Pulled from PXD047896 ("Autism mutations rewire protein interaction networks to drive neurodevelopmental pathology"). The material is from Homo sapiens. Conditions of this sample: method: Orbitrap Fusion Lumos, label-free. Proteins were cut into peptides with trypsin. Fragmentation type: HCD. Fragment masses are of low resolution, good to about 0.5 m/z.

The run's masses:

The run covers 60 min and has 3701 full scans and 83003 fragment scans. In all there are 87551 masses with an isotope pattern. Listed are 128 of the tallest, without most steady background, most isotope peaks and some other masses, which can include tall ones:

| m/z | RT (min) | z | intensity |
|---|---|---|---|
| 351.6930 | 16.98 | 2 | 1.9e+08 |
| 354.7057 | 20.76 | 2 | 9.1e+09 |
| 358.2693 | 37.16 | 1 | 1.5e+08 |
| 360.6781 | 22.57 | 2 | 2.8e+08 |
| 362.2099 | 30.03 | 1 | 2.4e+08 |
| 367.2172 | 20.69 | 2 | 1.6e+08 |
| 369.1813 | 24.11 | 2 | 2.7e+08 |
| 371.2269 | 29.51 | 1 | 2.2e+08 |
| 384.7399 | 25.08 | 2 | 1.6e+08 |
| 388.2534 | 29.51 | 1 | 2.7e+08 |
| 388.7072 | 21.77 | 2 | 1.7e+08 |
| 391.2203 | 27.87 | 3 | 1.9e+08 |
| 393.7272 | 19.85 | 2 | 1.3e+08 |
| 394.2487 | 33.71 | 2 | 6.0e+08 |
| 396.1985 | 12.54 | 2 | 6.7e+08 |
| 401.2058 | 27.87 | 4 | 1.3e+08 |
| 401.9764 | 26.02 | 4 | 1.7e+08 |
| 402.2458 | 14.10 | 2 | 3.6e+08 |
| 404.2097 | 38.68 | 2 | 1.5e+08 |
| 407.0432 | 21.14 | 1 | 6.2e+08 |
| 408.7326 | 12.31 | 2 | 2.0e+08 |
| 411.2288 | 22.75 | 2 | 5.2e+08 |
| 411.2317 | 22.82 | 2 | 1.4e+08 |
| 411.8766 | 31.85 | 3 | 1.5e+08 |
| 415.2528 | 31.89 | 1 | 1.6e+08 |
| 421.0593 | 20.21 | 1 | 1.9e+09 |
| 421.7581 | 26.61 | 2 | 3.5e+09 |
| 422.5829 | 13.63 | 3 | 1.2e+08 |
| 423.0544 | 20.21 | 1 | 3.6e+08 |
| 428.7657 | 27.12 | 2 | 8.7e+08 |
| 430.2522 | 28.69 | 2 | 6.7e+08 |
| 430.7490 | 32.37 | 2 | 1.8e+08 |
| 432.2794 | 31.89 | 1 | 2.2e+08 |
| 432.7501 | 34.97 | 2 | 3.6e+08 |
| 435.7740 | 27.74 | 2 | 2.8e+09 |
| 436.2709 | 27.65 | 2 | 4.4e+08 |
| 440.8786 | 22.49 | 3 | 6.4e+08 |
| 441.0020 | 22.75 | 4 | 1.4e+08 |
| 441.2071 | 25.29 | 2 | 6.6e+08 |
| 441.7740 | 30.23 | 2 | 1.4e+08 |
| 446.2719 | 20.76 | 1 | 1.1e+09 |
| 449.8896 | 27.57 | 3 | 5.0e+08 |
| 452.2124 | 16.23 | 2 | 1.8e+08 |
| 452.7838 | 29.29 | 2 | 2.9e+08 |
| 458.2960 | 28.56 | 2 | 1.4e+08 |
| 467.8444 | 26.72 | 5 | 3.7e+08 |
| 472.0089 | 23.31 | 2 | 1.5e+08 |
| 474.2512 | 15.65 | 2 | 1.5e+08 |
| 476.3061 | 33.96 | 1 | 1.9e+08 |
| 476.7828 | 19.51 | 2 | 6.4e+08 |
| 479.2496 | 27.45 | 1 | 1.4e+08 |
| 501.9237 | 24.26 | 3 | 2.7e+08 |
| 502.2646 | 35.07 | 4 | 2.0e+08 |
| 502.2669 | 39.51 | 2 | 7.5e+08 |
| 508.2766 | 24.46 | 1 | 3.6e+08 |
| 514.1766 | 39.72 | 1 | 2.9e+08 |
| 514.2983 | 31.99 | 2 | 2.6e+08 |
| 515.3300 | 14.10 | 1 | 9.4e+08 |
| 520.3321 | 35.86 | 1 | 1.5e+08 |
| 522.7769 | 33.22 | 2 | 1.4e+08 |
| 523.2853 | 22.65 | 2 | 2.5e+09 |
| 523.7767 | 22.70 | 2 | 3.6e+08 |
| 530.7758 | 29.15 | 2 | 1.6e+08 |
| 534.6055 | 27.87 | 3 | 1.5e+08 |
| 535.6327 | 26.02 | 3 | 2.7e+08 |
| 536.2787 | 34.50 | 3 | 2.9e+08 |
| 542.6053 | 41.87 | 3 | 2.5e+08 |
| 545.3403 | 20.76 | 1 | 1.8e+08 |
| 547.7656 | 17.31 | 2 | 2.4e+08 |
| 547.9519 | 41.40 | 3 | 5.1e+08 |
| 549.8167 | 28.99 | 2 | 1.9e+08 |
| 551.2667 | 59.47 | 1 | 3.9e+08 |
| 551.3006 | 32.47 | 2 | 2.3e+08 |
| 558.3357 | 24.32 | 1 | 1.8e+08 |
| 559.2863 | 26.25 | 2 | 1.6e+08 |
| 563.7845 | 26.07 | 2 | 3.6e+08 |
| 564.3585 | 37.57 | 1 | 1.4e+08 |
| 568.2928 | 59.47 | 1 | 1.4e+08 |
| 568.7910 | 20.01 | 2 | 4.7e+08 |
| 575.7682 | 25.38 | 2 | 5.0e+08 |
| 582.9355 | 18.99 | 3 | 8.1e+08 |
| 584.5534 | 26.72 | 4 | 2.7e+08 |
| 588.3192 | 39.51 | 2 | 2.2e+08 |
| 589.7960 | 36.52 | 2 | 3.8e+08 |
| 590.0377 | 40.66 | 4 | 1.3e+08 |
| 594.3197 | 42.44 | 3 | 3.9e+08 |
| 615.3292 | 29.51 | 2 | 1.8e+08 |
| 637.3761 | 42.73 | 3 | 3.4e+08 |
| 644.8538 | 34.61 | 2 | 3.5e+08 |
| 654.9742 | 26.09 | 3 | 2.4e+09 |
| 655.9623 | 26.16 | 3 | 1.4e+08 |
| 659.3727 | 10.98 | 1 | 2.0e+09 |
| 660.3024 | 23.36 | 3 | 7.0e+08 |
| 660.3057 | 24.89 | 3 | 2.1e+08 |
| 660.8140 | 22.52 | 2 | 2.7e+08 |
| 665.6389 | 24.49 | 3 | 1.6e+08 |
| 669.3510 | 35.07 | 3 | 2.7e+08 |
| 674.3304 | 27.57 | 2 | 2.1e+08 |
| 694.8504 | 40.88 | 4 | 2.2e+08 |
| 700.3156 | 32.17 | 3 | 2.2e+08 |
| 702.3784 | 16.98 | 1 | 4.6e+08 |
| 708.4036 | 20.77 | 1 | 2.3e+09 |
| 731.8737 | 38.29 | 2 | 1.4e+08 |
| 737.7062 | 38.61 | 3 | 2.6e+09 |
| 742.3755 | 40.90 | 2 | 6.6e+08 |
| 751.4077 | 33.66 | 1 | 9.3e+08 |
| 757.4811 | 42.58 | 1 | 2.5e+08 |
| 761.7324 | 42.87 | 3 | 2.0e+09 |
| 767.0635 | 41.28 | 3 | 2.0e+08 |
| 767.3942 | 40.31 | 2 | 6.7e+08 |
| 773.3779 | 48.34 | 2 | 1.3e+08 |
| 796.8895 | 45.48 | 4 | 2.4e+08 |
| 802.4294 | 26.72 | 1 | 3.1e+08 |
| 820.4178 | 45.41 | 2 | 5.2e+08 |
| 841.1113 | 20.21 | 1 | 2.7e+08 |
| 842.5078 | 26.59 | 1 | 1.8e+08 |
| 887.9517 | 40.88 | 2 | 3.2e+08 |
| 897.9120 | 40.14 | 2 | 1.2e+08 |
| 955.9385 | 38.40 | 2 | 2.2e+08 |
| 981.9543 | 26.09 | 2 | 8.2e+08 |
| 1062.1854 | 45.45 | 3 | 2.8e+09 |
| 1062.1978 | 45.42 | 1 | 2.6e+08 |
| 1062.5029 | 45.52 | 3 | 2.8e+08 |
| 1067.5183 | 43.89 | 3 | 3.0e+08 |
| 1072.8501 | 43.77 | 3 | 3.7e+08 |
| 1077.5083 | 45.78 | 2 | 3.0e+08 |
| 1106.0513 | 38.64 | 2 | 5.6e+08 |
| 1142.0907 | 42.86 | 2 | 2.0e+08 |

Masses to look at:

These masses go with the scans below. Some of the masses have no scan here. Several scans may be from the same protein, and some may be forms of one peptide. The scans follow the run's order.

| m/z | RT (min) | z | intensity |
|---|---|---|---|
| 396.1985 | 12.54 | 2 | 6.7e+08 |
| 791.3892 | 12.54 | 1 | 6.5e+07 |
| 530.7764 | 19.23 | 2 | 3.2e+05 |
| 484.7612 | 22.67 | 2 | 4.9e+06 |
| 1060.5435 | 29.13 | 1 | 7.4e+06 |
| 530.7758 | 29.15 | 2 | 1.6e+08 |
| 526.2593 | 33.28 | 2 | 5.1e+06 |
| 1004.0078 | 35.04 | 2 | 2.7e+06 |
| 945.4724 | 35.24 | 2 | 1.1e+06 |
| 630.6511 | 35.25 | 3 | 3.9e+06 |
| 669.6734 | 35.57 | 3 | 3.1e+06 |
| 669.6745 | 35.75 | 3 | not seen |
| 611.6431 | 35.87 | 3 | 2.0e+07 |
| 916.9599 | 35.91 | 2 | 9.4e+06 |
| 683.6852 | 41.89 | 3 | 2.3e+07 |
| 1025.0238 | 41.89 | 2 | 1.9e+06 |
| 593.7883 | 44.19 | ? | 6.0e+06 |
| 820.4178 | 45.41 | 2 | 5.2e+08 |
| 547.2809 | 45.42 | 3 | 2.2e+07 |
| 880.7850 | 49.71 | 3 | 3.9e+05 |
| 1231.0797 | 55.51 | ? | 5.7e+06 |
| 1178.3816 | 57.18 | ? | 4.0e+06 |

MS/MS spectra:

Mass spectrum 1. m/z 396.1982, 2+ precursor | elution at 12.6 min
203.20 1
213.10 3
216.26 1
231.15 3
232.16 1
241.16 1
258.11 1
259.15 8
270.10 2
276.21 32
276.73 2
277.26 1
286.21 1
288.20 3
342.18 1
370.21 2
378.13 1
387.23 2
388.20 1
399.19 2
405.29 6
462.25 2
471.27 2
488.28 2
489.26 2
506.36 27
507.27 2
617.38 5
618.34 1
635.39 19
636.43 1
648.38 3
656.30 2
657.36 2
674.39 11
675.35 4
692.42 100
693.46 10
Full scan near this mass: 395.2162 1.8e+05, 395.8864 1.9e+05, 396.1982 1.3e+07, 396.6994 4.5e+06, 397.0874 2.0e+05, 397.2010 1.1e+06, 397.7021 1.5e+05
Candidate: VGETETR (secure)
From: DDB1- and CUL4-associated factor 7 (DCAF7, P61962)
Peak assignments: 259.15 [y2-17] | 276.21 [y2] | 405.29 [y3] | 489.26 [y4-17] | 506.36 [y4] | 507.27 [y4 M+1] | 635.39 [y5] | 636.43 [y5 M+1] | 674.39 [y6-18] | 692.42 [y6] | 693.46 [y6 M+1]

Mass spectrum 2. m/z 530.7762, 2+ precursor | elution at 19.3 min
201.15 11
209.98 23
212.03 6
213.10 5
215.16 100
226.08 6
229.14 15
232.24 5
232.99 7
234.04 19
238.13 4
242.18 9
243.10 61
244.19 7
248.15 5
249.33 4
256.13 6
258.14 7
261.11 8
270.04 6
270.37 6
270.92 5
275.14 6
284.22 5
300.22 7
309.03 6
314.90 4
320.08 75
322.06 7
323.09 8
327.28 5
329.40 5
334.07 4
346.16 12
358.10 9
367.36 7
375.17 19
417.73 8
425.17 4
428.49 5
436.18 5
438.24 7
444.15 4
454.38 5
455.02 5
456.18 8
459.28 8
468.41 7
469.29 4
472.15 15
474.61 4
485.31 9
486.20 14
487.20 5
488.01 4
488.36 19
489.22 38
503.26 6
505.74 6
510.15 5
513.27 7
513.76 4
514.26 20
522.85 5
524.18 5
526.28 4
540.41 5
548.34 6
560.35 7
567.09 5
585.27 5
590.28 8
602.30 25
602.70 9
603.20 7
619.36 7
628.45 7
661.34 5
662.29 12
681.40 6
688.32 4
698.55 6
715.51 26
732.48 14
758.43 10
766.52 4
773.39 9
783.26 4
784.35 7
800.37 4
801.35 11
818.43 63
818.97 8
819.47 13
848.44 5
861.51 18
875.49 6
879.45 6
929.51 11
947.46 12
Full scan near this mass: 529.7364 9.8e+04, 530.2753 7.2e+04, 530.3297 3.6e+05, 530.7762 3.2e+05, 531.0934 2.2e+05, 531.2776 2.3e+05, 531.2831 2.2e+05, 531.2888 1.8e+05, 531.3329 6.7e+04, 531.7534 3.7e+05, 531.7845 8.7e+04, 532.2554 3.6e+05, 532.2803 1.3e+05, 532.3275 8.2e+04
Candidate: LECLLNNNK (secure)
From: DDB1- and CUL4-associated factor 7 (DCAF7, P61962)
Peak assignments: 215.16 [a2] | 243.10 [b2] | 261.11 [y2] | 346.16 [b3] | 358.10 [y3-17 or y6^2+] | 375.17 [y3] | 459.28 [b4] | 489.22 [y4] | 585.27 [y5-17] | 602.30 [y5] | 715.51 [y6] | 801.35 [y7-17] | 818.43 [y7] | 929.51 [y8-18] | 947.46 [y8]

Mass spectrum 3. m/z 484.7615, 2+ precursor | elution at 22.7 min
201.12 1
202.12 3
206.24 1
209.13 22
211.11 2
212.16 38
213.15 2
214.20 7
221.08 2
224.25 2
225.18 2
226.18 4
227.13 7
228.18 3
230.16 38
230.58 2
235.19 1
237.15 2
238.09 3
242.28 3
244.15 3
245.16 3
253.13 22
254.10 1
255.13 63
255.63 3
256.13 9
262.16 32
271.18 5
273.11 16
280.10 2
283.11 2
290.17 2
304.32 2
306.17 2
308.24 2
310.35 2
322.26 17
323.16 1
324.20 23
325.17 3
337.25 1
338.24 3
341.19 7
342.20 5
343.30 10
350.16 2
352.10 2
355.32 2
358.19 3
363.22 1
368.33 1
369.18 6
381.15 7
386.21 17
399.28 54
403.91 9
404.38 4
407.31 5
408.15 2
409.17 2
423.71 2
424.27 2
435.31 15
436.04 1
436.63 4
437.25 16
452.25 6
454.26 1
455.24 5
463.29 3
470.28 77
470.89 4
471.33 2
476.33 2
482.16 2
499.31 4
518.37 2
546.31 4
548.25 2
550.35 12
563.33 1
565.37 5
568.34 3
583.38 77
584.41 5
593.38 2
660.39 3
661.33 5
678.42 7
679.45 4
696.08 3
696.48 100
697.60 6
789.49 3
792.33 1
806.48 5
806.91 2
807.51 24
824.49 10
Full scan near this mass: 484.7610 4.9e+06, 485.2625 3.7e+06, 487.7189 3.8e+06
Candidate: (carb)-TQLIAHDK (favoured)
From: DDB1- and CUL4-associated factor 7 (DCAF7, P61962), if the peptide is right
Peak assignments: 244.15 [y2-18] | 255.13 [b2-18] | 262.16 [y2] | 273.11 [b2] | 358.19 [a3] | 369.18 [b3-17] | 386.21 [b3] | 399.28 [y3] | 403.91 [y7-18^2+] | 452.25 [y4-18] | 470.28 [y4] | 499.31 [b4] | 565.37 [y5-18] | 583.38 [y5] | 584.41 [y5 M+1] | 678.42 [y6-18] | 696.48 [y6] | 697.60 [y6 M+1] | 806.48 [y7-18] | 807.51 [y7-17] | 824.49 [y7]

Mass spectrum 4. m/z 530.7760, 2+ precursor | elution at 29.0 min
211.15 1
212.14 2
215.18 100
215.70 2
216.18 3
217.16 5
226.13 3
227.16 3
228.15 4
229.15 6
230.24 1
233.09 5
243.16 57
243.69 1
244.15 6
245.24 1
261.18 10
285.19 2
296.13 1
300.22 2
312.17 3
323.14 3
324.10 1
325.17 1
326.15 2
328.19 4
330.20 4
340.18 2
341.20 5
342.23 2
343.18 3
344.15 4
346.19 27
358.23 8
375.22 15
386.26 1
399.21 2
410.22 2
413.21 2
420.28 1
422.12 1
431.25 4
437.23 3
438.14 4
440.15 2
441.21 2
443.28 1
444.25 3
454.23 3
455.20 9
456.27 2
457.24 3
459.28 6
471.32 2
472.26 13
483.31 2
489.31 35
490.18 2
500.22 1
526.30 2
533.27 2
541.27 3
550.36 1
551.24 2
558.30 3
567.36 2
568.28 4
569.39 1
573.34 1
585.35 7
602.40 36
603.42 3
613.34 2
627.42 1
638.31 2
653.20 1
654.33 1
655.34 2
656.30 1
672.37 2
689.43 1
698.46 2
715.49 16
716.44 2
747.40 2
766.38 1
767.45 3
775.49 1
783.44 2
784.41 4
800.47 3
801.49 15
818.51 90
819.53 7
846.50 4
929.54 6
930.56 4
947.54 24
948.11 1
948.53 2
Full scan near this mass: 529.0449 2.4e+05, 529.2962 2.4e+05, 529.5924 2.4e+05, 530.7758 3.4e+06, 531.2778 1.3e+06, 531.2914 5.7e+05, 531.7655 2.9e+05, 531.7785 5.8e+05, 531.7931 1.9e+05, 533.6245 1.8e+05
Same precursor as scan 2, but 10 min later. Recurring here: that scan's b4, y2, y3, y4, y5, y6, y7 and y8.
Candidate: LECLLNNNK (secure)
From: DDB1- and CUL4-associated factor 7 (DCAF7, P61962)
Peak assignments: 215.18 [a2] | 243.16 [b2] | 261.18 [y2] | 328.19 [b3-18] | 346.19 [b3] | 358.23 [y3-17 or y6^2+] | 375.22 [y3] | 431.25 [a4] | 459.28 [b4] | 472.26 [y4-17] | 489.31 [y4] | 490.18 [y4 M+1] | 585.35 [y5-17] | 602.40 [y5] | 603.42 [y5 M+1] | 698.46 [y6-17] | 715.49 [y6] | 716.44 [y6 M+1] | 800.47 [b7] | 801.49 [y7-17] | 818.51 [y7] | 819.53 [y7 M+1] | 929.54 [y8-18] | 947.54 [y8]

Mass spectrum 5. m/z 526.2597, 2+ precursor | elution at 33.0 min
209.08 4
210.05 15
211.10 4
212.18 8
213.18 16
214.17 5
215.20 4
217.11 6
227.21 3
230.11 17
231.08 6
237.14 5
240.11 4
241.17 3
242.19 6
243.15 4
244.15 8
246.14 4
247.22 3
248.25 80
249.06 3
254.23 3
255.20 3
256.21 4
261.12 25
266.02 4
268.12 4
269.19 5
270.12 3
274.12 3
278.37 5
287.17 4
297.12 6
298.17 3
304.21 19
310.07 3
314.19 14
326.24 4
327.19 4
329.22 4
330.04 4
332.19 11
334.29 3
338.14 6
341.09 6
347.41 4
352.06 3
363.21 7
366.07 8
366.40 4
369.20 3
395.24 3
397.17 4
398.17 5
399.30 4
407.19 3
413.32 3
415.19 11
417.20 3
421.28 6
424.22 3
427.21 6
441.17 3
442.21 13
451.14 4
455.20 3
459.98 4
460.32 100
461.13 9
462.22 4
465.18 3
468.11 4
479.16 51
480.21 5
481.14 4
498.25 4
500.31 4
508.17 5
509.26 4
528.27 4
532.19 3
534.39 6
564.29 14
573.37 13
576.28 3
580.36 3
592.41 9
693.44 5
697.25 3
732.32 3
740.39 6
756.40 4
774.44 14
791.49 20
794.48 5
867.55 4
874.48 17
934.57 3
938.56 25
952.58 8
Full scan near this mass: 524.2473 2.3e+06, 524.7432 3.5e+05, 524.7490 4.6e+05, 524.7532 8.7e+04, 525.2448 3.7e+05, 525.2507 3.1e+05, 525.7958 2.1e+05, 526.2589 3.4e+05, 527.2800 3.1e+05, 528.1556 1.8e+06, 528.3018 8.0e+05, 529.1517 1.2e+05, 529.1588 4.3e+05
Candidate: LM(ox)W(diox)IPDTK (probable)
From: DDB1- and CUL4-associated factor 7 (DCAF7, P61962)
Peak assignments: 244.15 [b2-17] | 248.25 [y2] | 261.12 [b2] | 363.21 [y3] | 442.21 [y4-18] | 460.32 [y4] | 461.13 [y4 M+1] | 479.16 [b3] | 480.21 [b3 M+1] | 573.37 [y5] | 592.41 [b4] | 774.44 [y6-17] | 791.49 [y6] | 938.56 [y7]

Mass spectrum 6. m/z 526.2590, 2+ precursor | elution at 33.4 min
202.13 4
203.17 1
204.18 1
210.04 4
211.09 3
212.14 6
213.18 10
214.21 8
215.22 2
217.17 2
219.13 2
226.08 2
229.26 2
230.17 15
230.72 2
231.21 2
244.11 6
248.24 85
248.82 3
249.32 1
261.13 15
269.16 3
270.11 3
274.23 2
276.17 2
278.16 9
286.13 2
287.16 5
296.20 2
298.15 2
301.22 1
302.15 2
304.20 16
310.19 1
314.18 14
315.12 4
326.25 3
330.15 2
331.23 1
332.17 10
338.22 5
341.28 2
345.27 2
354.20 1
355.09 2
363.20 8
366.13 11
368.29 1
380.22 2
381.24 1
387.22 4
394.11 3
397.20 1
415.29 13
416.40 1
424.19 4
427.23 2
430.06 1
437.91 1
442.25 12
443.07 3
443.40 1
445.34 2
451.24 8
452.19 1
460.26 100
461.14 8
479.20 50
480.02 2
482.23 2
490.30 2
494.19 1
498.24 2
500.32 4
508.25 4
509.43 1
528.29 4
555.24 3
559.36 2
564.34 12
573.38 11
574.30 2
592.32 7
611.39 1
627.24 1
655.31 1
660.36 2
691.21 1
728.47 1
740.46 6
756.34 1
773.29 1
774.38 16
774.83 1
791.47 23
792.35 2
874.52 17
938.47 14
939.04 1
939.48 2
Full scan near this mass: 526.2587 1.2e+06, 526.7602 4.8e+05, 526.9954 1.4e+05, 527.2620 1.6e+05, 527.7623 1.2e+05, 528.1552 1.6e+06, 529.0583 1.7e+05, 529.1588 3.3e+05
Same precursor as scan 5 and at about the same time. Recurring here: scan 5's b3, b4, y2, y3, y4, y5, y6 and y7.
Candidate: LM(ox)W(diox)IPDTK (probable)
From: DDB1- and CUL4-associated factor 7 (DCAF7, P61962)
Peak assignments: 230.17 [y2-18] | 248.24 [y2] | 261.13 [b2] | 278.16 [y5-18^2+] | 287.16 [y5^2+] | 345.27 [y3-18] | 363.20 [y3] | 442.25 [y4-18] | 443.07 [y4-18 M+1] | 451.24 [a3] | 460.26 [y4] | 479.20 [b3] | 480.02 [b3 M+1] | 564.34 [a4] | 573.38 [y5] | 592.32 [b4] | 774.38 [y6-17] | 791.47 [y6] | 792.35 [y6 M+1] | 938.47 [y7]

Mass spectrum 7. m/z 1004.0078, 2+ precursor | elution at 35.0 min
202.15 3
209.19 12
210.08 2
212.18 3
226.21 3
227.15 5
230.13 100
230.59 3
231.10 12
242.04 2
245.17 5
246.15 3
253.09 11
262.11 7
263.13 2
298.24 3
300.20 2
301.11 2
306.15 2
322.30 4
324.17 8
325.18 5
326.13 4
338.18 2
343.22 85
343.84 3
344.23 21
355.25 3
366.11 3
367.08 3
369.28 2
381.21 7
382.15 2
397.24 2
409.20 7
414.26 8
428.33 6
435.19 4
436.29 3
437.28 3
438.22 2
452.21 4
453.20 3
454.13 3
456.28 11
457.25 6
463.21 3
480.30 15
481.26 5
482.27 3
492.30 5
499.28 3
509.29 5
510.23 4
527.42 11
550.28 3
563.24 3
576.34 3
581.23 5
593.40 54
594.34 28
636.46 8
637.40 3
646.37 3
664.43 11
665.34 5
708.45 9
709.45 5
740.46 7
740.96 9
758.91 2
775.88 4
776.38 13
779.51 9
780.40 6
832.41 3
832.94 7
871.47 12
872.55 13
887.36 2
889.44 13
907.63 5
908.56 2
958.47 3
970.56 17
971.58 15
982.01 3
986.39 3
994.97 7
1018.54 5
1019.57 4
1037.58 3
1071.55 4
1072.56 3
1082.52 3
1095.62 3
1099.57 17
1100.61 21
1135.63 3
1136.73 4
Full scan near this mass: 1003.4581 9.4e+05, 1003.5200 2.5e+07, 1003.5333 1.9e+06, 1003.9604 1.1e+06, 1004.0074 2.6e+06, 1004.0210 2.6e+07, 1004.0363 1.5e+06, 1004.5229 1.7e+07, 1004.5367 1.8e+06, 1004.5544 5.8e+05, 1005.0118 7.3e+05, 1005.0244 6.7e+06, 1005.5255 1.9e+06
Candidate: unassigned

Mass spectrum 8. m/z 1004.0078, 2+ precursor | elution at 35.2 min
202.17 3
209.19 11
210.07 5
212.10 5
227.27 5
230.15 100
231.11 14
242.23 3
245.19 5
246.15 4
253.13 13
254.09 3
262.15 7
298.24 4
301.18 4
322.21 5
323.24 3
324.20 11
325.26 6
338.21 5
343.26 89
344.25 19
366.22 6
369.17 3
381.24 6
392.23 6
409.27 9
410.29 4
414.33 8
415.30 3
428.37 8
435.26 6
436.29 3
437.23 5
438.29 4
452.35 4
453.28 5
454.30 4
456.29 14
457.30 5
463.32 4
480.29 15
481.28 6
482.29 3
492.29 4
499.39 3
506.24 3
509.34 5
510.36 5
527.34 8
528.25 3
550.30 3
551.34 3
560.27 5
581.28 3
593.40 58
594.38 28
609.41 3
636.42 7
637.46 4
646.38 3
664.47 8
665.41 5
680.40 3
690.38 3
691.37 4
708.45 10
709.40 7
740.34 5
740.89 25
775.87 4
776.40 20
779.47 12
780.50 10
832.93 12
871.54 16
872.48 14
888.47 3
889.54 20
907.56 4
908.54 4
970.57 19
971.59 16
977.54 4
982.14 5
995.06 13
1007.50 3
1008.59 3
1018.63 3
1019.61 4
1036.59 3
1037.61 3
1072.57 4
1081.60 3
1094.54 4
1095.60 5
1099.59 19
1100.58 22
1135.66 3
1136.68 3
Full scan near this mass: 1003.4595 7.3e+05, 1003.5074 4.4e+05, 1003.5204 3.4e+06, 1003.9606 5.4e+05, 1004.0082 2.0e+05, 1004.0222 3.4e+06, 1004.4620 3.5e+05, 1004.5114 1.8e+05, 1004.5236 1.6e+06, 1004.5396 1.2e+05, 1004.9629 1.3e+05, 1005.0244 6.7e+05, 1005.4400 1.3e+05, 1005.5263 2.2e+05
Candidate: no reliable match

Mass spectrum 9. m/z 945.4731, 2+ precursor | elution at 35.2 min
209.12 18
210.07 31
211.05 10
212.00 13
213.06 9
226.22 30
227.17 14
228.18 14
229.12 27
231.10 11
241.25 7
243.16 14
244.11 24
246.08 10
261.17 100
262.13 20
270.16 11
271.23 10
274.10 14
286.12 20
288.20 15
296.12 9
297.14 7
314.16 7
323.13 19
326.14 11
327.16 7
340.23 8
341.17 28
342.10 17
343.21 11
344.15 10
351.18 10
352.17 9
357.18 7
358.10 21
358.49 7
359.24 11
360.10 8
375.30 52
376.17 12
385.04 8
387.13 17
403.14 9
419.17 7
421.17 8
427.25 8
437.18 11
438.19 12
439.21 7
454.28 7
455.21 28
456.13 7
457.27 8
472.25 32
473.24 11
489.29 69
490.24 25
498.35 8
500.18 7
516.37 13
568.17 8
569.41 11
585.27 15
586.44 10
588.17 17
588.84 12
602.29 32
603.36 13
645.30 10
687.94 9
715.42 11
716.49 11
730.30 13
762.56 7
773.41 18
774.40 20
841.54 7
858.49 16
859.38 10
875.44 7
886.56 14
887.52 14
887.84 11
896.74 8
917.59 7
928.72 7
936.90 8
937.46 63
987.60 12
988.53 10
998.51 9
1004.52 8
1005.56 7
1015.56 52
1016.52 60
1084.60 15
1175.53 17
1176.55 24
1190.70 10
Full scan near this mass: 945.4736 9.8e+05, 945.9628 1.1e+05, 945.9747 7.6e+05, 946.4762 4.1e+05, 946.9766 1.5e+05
Against scan 2, this peptide measures about 829.39 Da heavier. Recurring here: that scan's y2, y3, y4, y5 and y6. Moved by the same mass: that scan's b3 to 1175.53 (b10 here).
Candidate: VGETETRLEC(cam)LLNNNK (secure)
From: DDB1- and CUL4-associated factor 7 (DCAF7, P61962)
Peak assignments: 243.16 [y2-18] | 244.11 [y2-17] | 261.17 [y2] | 286.12 [b3] | 357.18 [y3-18] | 375.30 [y3] | 376.17 [y3 M+1] | 387.13 [b4] | 472.25 [y4-17] | 473.24 [y4-17 M+1] | 489.29 [y4] | 490.24 [y4 M+1] | 498.35 [b5-18] | 516.37 [b5] | 602.29 [y5] | 603.36 [y5 M+1] | 687.94 [y11^2+] | 715.42 [y6] | 773.41 [b7] | 875.44 [y7] | 886.56 [b8] | 937.46 [p-17^2+] | 998.51 [b9-17] | 1004.52 [y8] | 1015.56 [b9] | 1175.53 [b10]

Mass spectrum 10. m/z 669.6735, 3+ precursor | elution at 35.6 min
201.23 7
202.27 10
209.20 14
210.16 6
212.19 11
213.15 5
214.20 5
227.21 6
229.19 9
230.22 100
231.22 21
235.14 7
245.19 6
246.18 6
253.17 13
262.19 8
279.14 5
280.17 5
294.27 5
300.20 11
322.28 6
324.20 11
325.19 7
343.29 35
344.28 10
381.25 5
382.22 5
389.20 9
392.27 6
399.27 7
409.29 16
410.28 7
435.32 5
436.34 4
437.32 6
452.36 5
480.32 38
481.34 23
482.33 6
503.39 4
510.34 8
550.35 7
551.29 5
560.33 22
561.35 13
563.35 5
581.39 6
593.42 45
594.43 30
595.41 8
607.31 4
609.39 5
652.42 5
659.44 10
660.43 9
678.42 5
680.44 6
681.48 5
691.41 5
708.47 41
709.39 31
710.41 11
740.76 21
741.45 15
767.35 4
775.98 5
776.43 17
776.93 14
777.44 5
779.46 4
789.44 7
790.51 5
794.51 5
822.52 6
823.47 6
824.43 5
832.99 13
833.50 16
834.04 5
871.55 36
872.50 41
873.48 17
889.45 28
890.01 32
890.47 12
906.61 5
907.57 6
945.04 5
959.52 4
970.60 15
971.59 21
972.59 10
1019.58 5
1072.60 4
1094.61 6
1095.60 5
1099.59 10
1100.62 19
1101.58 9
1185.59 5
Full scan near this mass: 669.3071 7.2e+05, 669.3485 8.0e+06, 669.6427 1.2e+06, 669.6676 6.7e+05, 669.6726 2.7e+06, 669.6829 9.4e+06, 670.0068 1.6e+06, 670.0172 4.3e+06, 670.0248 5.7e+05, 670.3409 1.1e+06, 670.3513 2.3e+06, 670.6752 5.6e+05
Candidate: not identified

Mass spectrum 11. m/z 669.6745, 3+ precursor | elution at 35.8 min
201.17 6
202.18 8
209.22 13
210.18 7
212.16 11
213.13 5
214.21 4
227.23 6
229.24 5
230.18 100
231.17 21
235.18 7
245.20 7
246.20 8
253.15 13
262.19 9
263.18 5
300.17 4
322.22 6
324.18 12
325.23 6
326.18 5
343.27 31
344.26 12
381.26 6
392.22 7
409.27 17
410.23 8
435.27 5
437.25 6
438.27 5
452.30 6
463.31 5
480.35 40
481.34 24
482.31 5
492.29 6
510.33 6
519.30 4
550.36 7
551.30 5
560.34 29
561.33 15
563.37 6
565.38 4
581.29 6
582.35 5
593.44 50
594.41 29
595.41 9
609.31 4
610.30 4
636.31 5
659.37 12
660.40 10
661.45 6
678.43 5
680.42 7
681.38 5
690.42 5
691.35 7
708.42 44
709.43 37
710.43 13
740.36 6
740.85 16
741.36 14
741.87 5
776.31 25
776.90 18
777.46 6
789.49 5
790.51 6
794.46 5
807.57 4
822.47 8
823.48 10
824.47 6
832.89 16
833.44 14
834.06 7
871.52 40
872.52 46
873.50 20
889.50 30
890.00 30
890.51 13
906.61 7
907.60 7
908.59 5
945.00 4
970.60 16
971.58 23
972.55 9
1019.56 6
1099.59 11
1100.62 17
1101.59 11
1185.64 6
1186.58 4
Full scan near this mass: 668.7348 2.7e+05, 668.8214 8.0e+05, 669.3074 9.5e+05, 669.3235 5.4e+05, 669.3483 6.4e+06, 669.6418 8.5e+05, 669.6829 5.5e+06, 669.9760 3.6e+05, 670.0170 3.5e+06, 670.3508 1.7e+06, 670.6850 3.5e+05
Candidate: unassigned

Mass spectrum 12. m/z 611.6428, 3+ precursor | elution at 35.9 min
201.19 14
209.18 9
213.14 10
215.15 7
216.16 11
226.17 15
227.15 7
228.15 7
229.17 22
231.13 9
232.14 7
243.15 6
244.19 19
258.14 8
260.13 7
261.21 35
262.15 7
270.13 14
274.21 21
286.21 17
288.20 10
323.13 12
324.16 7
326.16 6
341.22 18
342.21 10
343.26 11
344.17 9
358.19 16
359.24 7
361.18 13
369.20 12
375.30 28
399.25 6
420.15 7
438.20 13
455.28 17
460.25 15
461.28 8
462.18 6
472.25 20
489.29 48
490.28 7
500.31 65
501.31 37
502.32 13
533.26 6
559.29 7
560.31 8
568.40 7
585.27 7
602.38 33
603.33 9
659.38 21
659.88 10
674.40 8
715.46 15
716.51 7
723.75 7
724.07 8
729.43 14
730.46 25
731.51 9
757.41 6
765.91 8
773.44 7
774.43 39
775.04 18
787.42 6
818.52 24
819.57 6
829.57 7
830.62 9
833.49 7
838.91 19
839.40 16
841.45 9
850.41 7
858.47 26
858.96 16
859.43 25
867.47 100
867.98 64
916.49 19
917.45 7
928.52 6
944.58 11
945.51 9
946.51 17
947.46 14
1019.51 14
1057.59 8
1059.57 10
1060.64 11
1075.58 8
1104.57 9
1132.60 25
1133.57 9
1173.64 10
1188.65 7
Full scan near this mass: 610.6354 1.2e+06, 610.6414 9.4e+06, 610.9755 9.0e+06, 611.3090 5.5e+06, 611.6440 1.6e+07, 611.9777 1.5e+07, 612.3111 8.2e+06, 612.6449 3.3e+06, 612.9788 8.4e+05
Compared with scan 9, the neutral mass is about 57.03 Da lighter. Recurring here: that scan's b3, b7, y2, y3, y4, y5 and y6. Shifted by that mass, divided by the ion's charge: scan 9's y7 to 818.52, y11^2+ to 659.38.
Candidate: VGETETRLECLLNNNK (secure)
From: DDB1- and CUL4-associated factor 7 (DCAF7, P61962)
Peak assignments: 243.15 [y2-18] | 244.19 [y2-17] | 261.21 [y2] | 286.21 [b3] | 358.19 [y3-17 or y6^2+] | 369.20 [b4-18] | 375.30 [y3] | 472.25 [y4-17] | 489.29 [y4] | 490.28 [y4 M+1] | 602.38 [y5] | 603.33 [y5 M+1] | 659.38 [y11^2+] | 715.46 [y6] | 716.51 [y6 M+1] | 724.07 [y12^2+] | 773.44 [b7] | 774.43 [y13^2+] | 818.52 [y7] | 819.57 [y7 M+1] | 838.91 [y14^2+] | 867.47 [y15^2+] | 1060.64 [y9]

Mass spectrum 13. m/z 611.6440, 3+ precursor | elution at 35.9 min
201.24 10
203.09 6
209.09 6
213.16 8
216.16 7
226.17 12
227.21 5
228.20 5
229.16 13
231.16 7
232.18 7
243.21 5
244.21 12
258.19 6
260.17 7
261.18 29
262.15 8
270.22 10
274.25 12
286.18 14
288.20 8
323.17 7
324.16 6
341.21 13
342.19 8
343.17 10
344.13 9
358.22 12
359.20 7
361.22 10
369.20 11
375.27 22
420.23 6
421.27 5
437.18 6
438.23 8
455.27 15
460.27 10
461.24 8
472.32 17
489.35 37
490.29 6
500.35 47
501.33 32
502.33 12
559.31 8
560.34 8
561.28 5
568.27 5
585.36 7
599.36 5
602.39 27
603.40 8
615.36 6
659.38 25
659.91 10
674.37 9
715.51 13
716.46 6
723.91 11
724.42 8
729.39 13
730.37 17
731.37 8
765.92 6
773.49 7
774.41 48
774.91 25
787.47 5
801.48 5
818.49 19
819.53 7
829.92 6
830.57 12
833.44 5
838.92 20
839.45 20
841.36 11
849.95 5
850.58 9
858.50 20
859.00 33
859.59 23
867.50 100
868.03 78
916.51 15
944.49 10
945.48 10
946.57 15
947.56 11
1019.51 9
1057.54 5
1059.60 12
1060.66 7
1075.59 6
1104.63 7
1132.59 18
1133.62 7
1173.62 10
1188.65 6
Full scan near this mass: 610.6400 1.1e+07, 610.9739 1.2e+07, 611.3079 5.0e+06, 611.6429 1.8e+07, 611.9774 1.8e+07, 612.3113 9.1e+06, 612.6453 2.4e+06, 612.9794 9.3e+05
Same precursor as scan 12 and at about the same time. The peaks in common include that scan's y5, y6, y7, y11^2+, y12^2+, y13^2+, y14^2+ and y15^2+.
Candidate: VGETETRLECLLNNNK (secure)
From: DDB1- and CUL4-associated factor 7 (DCAF7, P61962)
Peak assignments: 243.21 [y2-18] | 244.21 [y2-17] | 258.19 [a3] | 261.18 [y2] | 286.18 [b3] | 358.22 [y3-17 or y6^2+] | 369.20 [b4-18] | 375.27 [y3] | 489.35 [y4] | 490.29 [y4 M+1] | 585.36 [y5-17] | 599.36 [b6-18] | 602.39 [y5] | 603.40 [y5 M+1] | 659.38 [y11^2+] | 715.51 [y6] | 716.46 [y6 M+1] | 723.91 [y12^2+] | 773.49 [b7] | 774.41 [y13^2+] | 801.48 [y7-17] | 818.49 [y7] | 819.53 [y7 M+1] | 838.92 [y14^2+] | 867.50 [y15^2+]

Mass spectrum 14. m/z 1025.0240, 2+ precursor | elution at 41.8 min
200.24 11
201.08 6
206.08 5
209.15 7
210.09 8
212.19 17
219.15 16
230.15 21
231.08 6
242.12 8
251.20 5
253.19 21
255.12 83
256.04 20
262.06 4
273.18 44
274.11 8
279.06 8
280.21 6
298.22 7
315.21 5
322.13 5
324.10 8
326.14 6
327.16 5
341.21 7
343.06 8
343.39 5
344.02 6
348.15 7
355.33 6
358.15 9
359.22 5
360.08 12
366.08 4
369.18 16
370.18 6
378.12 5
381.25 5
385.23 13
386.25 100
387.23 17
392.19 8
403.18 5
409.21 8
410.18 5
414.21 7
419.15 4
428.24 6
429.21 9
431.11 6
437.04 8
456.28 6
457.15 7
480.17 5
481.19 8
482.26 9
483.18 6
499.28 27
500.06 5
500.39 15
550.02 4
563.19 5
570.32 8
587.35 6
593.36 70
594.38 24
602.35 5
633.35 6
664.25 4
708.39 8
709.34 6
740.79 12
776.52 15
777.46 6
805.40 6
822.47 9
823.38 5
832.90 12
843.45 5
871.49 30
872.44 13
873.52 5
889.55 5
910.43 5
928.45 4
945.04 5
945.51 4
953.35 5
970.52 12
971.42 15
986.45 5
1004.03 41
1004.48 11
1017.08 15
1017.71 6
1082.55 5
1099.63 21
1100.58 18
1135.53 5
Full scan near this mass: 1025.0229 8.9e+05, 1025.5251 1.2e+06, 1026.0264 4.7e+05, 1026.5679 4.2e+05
Candidate: (carb)-TQLIAHDKEVYDIAFSR (probable)
From: DDB1- and CUL4-associated factor 7 (DCAF7, P61962)
Peak assignments: 255.12 [b2-18] | 273.18 [b2] | 358.15 [a3] | 369.18 [b3-17] | 370.18 [b3-17 M+1] | 386.25 [b3] | 387.23 [b3 M+1] | 392.19 [y3-17] | 409.21 [y3] | 482.26 [b4-17] | 499.28 [b4] | 570.32 [b5] | 593.36 [y5] | 594.38 [y5 M+1] | 708.39 [y6] | 805.40 [b7-17] | 822.47 [b7] | 823.38 [b7 M+1] | 871.49 [y7] | 872.44 [y7 M+1] | 970.52 [y8] | 1082.55 [y9-17] | 1099.63 [y9] | 1100.58 [y9 M+1]

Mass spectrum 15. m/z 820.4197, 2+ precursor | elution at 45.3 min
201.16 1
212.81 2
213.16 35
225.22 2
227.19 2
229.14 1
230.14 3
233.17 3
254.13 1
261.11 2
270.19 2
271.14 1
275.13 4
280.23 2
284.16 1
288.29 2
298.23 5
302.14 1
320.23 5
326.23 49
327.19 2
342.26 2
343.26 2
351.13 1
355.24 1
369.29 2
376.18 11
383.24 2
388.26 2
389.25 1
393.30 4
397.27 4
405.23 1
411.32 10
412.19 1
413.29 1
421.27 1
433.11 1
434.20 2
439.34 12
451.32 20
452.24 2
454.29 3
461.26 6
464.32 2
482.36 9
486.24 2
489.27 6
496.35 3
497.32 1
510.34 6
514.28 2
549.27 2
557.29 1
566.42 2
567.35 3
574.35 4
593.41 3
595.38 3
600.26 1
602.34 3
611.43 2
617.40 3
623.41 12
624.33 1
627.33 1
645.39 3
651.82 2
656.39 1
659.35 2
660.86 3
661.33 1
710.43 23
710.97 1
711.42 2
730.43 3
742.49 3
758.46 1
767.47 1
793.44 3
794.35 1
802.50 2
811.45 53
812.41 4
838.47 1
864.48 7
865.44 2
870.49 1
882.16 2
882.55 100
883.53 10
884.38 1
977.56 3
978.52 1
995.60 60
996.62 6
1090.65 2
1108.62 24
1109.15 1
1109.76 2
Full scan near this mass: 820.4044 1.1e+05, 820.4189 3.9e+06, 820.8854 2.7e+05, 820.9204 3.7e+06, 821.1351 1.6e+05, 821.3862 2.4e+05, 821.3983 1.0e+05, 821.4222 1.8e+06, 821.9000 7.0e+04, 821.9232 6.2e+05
Candidate: GVYPDLLATSGDYLR (secure)
From: DDB1- and CUL4-associated factor 7 (DCAF7, P61962)
Peak assignments: 288.29 [y2] | 320.23 [b3] | 451.32 [y3] | 452.24 [y3 M+1] | 566.42 [y4] | 617.40 [a6] | 623.41 [y5] | 624.33 [y5 M+1] | 645.39 [b6] | 710.43 [y6] | 742.49 [y13^2+] | 793.44 [y7-18] | 794.35 [y7-18 M+1] | 864.48 [y8-18] | 882.55 [y8] | 883.53 [y8 M+1] | 977.56 [y9-18] | 995.60 [y9] | 996.62 [y9 M+1] | 1108.62 [y10]

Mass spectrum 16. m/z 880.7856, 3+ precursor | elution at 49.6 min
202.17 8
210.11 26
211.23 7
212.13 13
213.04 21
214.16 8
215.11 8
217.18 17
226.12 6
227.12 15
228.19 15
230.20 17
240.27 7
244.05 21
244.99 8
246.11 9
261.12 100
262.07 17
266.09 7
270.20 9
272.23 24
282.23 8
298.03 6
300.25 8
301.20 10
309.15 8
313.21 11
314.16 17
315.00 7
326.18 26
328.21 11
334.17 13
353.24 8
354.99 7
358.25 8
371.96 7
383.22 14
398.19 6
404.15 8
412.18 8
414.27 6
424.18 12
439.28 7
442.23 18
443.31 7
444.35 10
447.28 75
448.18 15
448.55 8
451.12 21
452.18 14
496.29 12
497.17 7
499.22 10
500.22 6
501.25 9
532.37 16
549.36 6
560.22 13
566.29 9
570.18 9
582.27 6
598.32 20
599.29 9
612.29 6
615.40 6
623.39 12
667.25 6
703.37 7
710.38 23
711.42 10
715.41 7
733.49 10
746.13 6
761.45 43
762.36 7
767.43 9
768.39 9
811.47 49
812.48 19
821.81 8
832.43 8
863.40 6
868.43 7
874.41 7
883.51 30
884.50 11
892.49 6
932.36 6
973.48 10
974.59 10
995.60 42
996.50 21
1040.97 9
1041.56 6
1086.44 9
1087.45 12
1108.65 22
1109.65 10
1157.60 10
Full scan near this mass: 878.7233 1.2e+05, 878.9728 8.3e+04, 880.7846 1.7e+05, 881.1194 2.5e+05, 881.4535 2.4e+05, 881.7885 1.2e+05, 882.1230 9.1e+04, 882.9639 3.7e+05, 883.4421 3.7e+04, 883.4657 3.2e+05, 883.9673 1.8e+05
Relative to scan 15, this peptide measures about 1000.51 Da heavier. Shared peaks include that scan's y4, y5, y6, y9 and y10.
Candidate: LM(ox)WIPDTKGVYPDLLATSGDYLR (secure)
From: DDB1- and CUL4-associated factor 7 (DCAF7, P61962)
Peak assignments: 261.12 [b2] | 270.20 [y2-18] | 447.28 [b3] | 448.18 [b3 M+1] | 532.37 [a4] | 549.36 [y4-17] | 566.29 [y4] | 612.29 [y11^2+] | 623.39 [y5] | 710.38 [y6] | 711.42 [y6 M+1] | 811.47 [y7] | 812.48 [y7 M+1] | 995.60 [y9] | 996.50 [y9 M+1] | 1108.65 [y10] | 1109.65 [y10 M+1] | 1157.60 [b10]

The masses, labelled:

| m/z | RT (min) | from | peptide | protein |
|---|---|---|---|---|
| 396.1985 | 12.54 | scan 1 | VGETETR | DCAF7 |
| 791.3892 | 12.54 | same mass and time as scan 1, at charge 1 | VGETETR | DCAF7 |
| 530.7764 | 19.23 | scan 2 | LECLLNNNK | DCAF7 |
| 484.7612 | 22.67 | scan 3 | (carb)-TQLIAHDK (uncertain) | DCAF7, if the peptide is right |
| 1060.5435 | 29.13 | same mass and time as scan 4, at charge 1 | LECLLNNNK | DCAF7 |
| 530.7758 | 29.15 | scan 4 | LECLLNNNK | DCAF7 |
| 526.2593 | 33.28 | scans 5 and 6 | LM(ox)W(diox)IPDTK | DCAF7 |
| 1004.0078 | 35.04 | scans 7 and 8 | no label | - |
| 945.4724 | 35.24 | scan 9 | VGETETRLEC(cam)LLNNNK | DCAF7 |
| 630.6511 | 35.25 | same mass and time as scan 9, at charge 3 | VGETETRLEC(cam)LLNNNK | DCAF7 |
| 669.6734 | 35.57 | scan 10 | no label | - |
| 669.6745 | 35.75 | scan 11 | no label | - |
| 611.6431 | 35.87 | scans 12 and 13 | VGETETRLECLLNNNK | DCAF7 |
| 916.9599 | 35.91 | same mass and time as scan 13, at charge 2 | VGETETRLECLLNNNK | DCAF7 |
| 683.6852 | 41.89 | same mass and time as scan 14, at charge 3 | (carb)-TQLIAHDKEVYDIAFSR | DCAF7 |
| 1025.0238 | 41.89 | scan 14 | (carb)-TQLIAHDKEVYDIAFSR | DCAF7 |
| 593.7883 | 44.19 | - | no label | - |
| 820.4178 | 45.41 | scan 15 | GVYPDLLATSGDYLR | DCAF7 |
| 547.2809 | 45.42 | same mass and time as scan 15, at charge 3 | GVYPDLLATSGDYLR | DCAF7 |
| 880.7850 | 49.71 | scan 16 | LM(ox)WIPDTKGVYPDLLATSGDYLR | DCAF7 |
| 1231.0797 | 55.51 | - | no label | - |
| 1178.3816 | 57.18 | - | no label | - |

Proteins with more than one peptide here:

- Scans 1, 2, 4, 5, 6, 9, 12, 13, 14, 15 and 16: 7 peptides of DDB1- and CUL4-associated factor 7 (DCAF7, P61962). These scans cover residues 74-96, 100-115 and 168-184 of its 342 residues. Scan 3 may belong here too.